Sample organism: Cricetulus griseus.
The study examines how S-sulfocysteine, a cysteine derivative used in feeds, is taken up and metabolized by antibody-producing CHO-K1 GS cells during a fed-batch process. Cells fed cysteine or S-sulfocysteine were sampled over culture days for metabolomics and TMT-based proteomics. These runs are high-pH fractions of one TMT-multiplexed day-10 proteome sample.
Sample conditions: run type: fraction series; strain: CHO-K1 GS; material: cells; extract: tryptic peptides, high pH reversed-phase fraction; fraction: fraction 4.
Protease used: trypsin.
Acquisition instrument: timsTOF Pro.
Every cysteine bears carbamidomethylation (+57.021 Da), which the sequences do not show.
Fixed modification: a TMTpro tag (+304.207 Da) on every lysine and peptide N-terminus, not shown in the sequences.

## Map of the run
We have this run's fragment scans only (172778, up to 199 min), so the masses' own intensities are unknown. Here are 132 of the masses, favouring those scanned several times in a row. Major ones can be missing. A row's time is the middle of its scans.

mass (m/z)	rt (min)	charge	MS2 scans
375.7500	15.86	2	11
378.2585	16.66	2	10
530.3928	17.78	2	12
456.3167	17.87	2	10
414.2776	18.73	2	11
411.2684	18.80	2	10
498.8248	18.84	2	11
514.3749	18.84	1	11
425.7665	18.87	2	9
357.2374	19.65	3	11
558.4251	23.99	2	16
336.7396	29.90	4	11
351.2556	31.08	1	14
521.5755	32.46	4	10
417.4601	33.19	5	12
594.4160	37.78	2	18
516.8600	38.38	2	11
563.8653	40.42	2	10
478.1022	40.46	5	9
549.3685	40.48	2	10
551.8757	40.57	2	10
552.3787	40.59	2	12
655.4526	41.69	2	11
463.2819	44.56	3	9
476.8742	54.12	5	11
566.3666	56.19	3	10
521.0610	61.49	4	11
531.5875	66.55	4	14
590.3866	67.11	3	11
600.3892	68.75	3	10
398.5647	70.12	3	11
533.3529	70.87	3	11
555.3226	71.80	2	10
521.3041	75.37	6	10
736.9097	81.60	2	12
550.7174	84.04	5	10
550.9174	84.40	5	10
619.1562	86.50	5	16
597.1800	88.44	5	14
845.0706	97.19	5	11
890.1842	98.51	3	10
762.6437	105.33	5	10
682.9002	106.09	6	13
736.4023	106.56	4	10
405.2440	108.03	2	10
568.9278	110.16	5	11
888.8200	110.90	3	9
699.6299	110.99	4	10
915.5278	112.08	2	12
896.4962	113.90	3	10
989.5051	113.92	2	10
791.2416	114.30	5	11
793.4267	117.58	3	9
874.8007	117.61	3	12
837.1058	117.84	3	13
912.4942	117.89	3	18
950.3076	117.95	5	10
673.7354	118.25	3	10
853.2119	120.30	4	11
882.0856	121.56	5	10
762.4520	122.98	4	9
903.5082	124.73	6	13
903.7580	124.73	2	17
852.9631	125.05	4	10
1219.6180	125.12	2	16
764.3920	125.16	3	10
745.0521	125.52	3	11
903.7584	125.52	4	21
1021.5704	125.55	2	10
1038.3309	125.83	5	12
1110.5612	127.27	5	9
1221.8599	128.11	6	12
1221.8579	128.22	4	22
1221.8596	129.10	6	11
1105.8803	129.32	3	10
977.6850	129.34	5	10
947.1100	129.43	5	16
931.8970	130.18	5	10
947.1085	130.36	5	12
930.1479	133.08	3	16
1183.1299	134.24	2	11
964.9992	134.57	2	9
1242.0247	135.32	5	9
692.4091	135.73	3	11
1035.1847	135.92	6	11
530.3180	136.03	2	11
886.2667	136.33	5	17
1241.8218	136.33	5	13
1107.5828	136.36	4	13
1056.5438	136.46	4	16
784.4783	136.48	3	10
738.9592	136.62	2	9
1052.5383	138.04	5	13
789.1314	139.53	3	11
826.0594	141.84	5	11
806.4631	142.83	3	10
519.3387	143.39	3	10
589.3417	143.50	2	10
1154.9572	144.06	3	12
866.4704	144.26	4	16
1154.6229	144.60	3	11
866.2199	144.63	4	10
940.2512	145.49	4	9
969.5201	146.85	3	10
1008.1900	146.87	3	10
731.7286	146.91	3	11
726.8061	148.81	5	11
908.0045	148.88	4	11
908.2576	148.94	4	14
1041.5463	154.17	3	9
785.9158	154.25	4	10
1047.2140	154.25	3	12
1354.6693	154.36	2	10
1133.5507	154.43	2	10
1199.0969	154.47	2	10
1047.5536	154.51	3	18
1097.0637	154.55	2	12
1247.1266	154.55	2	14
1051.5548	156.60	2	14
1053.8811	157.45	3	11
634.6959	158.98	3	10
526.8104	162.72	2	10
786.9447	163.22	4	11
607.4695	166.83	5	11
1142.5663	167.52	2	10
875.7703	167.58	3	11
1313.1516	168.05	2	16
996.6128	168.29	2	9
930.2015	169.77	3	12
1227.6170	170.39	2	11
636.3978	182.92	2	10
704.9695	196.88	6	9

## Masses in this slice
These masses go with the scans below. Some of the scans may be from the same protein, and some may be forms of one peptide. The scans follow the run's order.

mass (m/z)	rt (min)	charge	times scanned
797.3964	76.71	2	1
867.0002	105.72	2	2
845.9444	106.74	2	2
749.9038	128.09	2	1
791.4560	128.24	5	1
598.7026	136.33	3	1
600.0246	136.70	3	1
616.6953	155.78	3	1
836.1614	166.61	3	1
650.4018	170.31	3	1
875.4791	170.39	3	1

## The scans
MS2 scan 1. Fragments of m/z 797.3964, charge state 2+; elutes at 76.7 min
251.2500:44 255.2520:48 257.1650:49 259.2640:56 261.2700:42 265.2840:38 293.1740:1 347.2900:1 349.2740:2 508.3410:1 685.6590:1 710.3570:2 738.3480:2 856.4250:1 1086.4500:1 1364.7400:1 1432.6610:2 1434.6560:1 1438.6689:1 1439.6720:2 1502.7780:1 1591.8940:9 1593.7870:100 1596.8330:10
What each peak is: 508.3410 y2 | 856.4250 y5 | 738.3480 b3 | 1086.4500 b6 | 710.3570 a3 | 1593.7870 precursor
Ranked matches:
#1 CCLGMCGK (prob. 0.90)

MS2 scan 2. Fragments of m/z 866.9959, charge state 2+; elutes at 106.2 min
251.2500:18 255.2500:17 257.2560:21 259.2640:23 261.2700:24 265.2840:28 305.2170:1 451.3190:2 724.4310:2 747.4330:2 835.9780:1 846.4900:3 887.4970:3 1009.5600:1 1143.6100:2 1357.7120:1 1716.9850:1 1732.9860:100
What each peak is: 451.3190 y1 | 724.4310 y3 | 887.4970 y4 | 747.4330 b5 | 846.4900 b6 | 1009.5600 b7 | 1732.9860 precursor
Ranked matches:
#1 GSGQLVYSWK (prob. 0.90)

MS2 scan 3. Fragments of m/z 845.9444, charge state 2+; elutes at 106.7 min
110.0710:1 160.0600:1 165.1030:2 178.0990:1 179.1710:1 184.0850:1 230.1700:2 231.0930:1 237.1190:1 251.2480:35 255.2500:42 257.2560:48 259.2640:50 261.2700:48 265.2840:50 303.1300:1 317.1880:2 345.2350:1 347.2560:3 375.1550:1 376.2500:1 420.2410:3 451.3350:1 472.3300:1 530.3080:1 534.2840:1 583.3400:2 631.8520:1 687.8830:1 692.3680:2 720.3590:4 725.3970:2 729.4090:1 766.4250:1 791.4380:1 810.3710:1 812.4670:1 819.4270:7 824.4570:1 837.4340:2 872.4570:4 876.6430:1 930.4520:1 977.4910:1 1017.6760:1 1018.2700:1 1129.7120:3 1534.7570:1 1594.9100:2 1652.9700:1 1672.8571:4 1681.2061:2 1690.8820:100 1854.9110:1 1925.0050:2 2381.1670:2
What each peak is: 725.3970 y4 | 872.4570 y5 | 420.2410 b1 | 534.2840 b2 | 720.3590 b3 | 819.4270 b4 | 692.3680 a3 | 791.4380 a4 | 837.4340 precursor-NH3++ | 1690.8820 precursor
Ranked matches:
#1 DNWVFCGGK (prob. 0.90)

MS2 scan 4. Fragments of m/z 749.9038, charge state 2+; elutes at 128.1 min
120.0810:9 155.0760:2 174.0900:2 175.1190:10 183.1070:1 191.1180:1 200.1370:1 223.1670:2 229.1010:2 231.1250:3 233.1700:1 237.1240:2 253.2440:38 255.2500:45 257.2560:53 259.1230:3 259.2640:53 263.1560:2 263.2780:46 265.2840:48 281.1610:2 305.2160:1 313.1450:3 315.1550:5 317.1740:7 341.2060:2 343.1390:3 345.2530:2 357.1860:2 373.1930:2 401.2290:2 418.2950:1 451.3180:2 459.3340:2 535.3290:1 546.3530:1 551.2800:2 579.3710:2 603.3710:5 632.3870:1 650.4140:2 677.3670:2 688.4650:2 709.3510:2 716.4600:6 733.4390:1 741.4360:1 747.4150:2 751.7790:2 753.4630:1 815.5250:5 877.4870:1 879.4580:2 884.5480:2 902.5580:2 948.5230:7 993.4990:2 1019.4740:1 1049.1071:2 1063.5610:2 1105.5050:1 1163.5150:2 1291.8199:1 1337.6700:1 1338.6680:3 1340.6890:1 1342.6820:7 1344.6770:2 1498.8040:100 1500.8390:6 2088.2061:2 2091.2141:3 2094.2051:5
What each peak is: 175.1190 y1 | 677.3670 y6 | 877.4870 y8 | 948.5230 y9 | 1063.5610 y10 | 551.2800 b2 | 709.3510 b4 | 879.4580 b6 | 993.4990 b7 | 1498.8040 precursor | 120.0810 imm F | 305.2160 tag ion
Ranked matches:
#1 MDASLGNLFAR (prob. 0.90)

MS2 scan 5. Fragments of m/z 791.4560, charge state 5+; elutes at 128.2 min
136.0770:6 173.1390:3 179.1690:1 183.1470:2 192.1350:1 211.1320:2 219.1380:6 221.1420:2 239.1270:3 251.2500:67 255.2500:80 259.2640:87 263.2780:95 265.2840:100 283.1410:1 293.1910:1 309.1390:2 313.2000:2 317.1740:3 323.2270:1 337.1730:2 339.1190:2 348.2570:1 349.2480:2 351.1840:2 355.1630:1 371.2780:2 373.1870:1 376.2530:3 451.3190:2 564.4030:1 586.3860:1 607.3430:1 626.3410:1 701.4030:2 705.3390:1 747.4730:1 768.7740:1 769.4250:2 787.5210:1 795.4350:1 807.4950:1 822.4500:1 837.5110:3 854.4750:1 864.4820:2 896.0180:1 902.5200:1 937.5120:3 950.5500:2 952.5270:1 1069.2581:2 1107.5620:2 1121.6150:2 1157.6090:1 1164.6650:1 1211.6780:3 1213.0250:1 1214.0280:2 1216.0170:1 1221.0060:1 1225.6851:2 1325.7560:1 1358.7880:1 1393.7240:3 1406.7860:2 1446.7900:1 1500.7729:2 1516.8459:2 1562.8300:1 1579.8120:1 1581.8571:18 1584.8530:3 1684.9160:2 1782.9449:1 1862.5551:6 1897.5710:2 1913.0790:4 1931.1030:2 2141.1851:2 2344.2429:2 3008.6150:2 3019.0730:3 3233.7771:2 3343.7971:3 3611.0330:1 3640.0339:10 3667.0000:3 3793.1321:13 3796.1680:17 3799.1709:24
What each peak is: none
Ranked matches: no peptide assigned

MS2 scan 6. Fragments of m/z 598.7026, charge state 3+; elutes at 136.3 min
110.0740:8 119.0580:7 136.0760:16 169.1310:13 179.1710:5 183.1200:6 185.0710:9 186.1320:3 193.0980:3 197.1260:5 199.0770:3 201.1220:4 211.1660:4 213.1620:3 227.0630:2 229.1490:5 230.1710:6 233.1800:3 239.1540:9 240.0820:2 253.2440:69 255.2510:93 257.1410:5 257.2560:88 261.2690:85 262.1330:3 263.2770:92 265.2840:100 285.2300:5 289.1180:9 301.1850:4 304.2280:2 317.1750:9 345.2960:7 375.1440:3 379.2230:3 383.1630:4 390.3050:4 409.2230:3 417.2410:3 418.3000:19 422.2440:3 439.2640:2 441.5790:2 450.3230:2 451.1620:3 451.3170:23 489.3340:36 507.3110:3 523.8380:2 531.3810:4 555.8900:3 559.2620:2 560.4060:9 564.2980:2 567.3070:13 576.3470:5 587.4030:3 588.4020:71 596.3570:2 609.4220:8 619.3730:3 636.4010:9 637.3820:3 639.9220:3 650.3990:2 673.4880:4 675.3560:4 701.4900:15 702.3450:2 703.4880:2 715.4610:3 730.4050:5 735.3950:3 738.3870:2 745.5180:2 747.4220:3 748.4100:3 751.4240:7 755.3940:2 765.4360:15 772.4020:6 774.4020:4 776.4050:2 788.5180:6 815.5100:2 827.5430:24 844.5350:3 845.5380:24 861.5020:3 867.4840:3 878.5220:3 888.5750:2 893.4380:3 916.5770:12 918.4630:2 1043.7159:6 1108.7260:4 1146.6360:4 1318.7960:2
What each peak is: 451.3170 y1 | 636.4010 y3 | 765.4360 y4 | 878.5220 y5 | 418.3000 b1 | 489.3340 b2 | 588.4020 b3 | 701.4900 b4 | 788.5180 b5 | 845.5380 b6 | 916.5770 b7 | 619.3730 y3-NH3 | 747.4220 y4-H2O | 748.4100 y4-NH3 | 861.5020 y5-NH3 | 390.3050 a1 | 560.4060 a3 | 673.4880 a4 | 888.5750 a7
Ranked matches:
#1 LAVLSGALENAK (prob. 0.99)

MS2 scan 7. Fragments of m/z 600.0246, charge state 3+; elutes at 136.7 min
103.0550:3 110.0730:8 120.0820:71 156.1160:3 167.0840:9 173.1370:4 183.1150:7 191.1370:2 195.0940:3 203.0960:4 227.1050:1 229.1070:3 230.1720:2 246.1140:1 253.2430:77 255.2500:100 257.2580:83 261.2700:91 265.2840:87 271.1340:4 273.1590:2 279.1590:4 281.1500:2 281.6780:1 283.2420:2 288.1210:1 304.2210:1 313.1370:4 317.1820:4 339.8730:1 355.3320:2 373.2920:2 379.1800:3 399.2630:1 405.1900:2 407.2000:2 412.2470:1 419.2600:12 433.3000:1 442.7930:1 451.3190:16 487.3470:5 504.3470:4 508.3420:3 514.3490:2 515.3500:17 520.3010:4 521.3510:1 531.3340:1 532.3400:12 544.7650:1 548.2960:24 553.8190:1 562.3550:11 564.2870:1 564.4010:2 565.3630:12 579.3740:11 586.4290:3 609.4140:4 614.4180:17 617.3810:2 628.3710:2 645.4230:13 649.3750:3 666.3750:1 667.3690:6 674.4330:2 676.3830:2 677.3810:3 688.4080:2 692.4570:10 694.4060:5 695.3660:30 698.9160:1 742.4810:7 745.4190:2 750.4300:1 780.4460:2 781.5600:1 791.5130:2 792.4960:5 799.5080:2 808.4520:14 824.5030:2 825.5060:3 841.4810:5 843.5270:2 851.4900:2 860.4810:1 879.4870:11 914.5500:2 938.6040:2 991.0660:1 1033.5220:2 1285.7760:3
What each peak is: 451.3190 y1 | 579.3740 y2 | 692.4570 y3 | 419.2600 b1 | 548.2960 b2 | 695.3660 b3 | 808.4520 b4 | 879.4870 b5 | 562.3550 y2-NH3 | 281.6780 y2-NH3++ | 617.3810 y8-NH3++ | 520.3010 a2 | 667.3690 a3 | 851.4900 a5 | 120.0820 imm F
Ranked matches:
#1 NEFLAQVLQK (prob. 0.99)

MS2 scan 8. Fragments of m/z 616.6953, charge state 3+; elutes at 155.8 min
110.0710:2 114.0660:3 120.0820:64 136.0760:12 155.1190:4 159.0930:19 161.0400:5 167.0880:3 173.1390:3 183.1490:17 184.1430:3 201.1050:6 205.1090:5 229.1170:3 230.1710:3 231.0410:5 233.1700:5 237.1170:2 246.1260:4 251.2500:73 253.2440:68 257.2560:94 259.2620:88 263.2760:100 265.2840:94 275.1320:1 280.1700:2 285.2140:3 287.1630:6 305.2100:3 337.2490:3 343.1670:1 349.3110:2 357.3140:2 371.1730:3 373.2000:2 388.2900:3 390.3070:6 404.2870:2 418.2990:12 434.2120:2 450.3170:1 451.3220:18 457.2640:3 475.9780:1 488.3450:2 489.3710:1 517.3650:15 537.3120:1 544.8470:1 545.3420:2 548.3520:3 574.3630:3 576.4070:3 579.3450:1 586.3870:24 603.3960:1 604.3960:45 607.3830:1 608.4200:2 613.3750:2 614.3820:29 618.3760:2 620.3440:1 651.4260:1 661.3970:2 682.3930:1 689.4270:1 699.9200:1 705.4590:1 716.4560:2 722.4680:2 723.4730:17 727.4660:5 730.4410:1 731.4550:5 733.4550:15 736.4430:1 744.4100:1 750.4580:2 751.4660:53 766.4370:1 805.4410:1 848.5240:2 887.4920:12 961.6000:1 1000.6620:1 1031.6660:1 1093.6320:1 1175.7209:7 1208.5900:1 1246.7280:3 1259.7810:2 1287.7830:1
What each peak is: 451.3220 y1 | 614.3820 y2 | 727.4660 y3 | 887.4920 y4 | 418.2990 b1 | 517.3650 b2 | 604.3960 b3 | 751.4660 b4 | 848.5240 b5 | 961.6000 b6 | 586.3870 b3-H2O | 733.4550 b4-H2O | 390.3070 a1 | 489.3710 a2 | 576.4070 a3 | 723.4730 a4 | 371.1730 internal PIC | 120.0820 imm F | 136.0760 imm Y
Ranked matches:
#1 LVSFPICIYK (prob. 0.90)

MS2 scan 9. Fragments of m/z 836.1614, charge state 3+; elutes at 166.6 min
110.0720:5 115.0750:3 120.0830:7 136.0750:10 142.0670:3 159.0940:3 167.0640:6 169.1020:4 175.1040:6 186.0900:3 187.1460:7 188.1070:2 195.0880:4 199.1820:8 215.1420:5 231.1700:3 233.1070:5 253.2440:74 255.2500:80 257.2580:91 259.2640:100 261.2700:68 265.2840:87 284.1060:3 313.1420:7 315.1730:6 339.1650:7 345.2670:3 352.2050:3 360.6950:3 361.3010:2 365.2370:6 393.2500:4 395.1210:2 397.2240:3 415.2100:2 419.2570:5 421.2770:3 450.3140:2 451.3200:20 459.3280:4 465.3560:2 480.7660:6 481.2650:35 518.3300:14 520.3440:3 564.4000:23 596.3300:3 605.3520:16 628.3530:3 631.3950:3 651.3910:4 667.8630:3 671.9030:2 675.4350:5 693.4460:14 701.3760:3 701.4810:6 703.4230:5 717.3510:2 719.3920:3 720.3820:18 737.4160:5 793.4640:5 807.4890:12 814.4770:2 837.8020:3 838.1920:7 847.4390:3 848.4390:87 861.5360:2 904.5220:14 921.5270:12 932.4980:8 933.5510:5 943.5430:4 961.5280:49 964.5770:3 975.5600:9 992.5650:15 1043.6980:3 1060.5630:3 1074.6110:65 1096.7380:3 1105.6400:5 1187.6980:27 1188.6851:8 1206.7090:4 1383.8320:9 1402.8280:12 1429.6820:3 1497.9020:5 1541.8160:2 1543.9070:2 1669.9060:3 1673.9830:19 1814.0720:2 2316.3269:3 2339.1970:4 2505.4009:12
What each peak is: 451.3200 y1 | 564.4000 y2 | 693.4460 y3 | 807.4890 y4 | 921.5270 y5 | 992.5650 y6 | 1105.6400 y7 | 1206.7090 y8 | 419.2570 b1 | 518.3300 b2 | 605.3520 b3 | 720.3820 b4 | 848.4390 b5 | 961.5280 b6 | 1074.6110 b7 | 1187.6980 b8 | 675.4350 y3-H2O | 904.5220 y5-NH3 | 975.5600 y6-NH3 | 1188.6851 y8-H2O | 651.3910 y9-H2O++ | 1383.8320 b10-H2O | 1497.9020 b11-NH3
Ranked matches:
#1 NVSDQILLITLANNELK (prob. 0.99)

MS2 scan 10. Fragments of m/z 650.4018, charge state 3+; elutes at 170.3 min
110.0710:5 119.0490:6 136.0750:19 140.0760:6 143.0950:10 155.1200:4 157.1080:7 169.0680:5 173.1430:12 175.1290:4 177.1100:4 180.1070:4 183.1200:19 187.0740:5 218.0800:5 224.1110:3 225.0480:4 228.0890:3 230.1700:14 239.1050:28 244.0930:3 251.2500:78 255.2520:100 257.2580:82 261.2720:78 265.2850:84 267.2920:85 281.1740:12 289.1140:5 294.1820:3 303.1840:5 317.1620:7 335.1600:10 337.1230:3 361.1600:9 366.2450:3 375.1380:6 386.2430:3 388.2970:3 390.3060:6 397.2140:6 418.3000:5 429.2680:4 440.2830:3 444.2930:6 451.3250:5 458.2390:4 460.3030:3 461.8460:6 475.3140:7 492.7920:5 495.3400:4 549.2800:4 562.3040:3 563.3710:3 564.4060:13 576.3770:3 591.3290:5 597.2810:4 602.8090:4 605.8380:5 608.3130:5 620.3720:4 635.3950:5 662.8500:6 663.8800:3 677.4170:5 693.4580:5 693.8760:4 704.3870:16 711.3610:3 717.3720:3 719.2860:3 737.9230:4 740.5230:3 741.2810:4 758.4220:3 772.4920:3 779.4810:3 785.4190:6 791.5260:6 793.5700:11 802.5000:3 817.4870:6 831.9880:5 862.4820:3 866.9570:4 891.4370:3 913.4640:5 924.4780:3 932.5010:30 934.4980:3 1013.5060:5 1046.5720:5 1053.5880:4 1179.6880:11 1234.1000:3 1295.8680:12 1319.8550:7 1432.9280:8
What each peak is: 451.3250 y1 | 564.4060 y2 | 791.5260 y4 | 418.3000 b1 | 475.3140 b2 | 704.3870 b4 | 817.4870 b5 | 932.5010 b6 | 444.2930 y5-NH3++ | 390.3060 a1
Ranked matches:
#1 IGDNLDILNLLK (prob. 0.90)

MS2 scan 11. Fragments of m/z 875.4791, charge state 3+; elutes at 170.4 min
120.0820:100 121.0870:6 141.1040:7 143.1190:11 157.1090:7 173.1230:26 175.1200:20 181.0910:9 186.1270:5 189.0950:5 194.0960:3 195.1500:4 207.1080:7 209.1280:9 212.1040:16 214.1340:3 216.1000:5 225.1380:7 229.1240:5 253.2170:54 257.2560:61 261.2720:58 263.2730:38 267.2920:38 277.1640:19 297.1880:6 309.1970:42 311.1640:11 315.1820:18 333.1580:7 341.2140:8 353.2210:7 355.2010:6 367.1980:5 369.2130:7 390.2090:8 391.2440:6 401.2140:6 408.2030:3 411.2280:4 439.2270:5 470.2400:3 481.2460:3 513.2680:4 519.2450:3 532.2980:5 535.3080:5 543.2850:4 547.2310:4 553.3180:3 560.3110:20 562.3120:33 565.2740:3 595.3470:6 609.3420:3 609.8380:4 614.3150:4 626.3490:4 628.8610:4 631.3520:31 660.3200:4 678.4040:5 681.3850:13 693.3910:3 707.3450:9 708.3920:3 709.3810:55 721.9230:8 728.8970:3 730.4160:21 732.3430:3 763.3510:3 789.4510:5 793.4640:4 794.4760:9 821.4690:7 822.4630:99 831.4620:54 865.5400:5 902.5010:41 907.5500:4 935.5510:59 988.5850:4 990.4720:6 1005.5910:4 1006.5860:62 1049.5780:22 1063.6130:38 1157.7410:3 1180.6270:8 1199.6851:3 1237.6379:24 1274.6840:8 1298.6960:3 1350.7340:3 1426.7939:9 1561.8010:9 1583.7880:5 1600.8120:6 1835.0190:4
What each peak is: 175.1200 y1 | 390.2090 y3 | 560.3110 y5 | 631.3520 y6 | 730.4160 y7 | 831.4620 y8 | 902.5010 y9 | 1049.5780 y10 | 1180.6270 y11 | 1237.6379 y12 | 1350.7340 y13 | 1561.8010 y16 | 562.3120 b2 | 709.3810 b3 | 822.4630 b4 | 935.5510 b5 | 1006.5860 b6 | 1063.6130 b7 | 1274.6840 b10 | 157.1090 y1-H2O | 543.2850 y5-NH3 | 614.3150 y6-NH3 | 1600.8120 y17-H2O | 988.5850 b6-H2O | 1199.6851 b9-H2O | 1426.7939 b12-H2O | 681.3850 a3 | 794.4760 a4 | 907.5500 a5 | 212.1040 internal GPG | 120.0820 imm F | 121.0870 imm F iso1
Ranked matches:
#1 QEFLLAGPGGLGMFATVAGISQR (prob. 0.99)

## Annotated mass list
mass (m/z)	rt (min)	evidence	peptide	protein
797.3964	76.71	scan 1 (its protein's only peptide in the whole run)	CCLGMCGK	Slpi (rests on one peptide)
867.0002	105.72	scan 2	GSGQLVYSWK	Tapbpl
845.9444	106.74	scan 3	DNWVFCGGK	Fam3c
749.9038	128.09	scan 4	MDASLGNLFAR	Fam3c
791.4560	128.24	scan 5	no label	-
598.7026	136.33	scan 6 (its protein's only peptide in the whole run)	LAVLSGALENAK	Poc5 (rests on one peptide)
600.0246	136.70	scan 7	NEFLAQVLQK	Lta4h
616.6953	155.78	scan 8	LVSFPICIYK	Lrrc20
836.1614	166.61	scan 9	NVSDQILLITLANNELK	Lrrc20
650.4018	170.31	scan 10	IGDNLDILNLLK	Uaca
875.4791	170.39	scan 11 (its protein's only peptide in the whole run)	QEFLLAGPGGLGMFATVAGISQR	Tgfbrap1 (rests on one peptide)

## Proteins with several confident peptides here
- Scans 3 and 4: 2 peptides of FAM3 metabolism regulating signaling molecule C (Fam3c, G3IDN7). These scans cover residues 31-41 and 180-188 of its 227 residues.
- Scans 8 and 9: 2 peptides of Leucine-rich repeat protein SHOC-2 (Lrrc20, A0A8C2MBS6). These scans cover residues 34-43 and 47-63 of its 184 residues.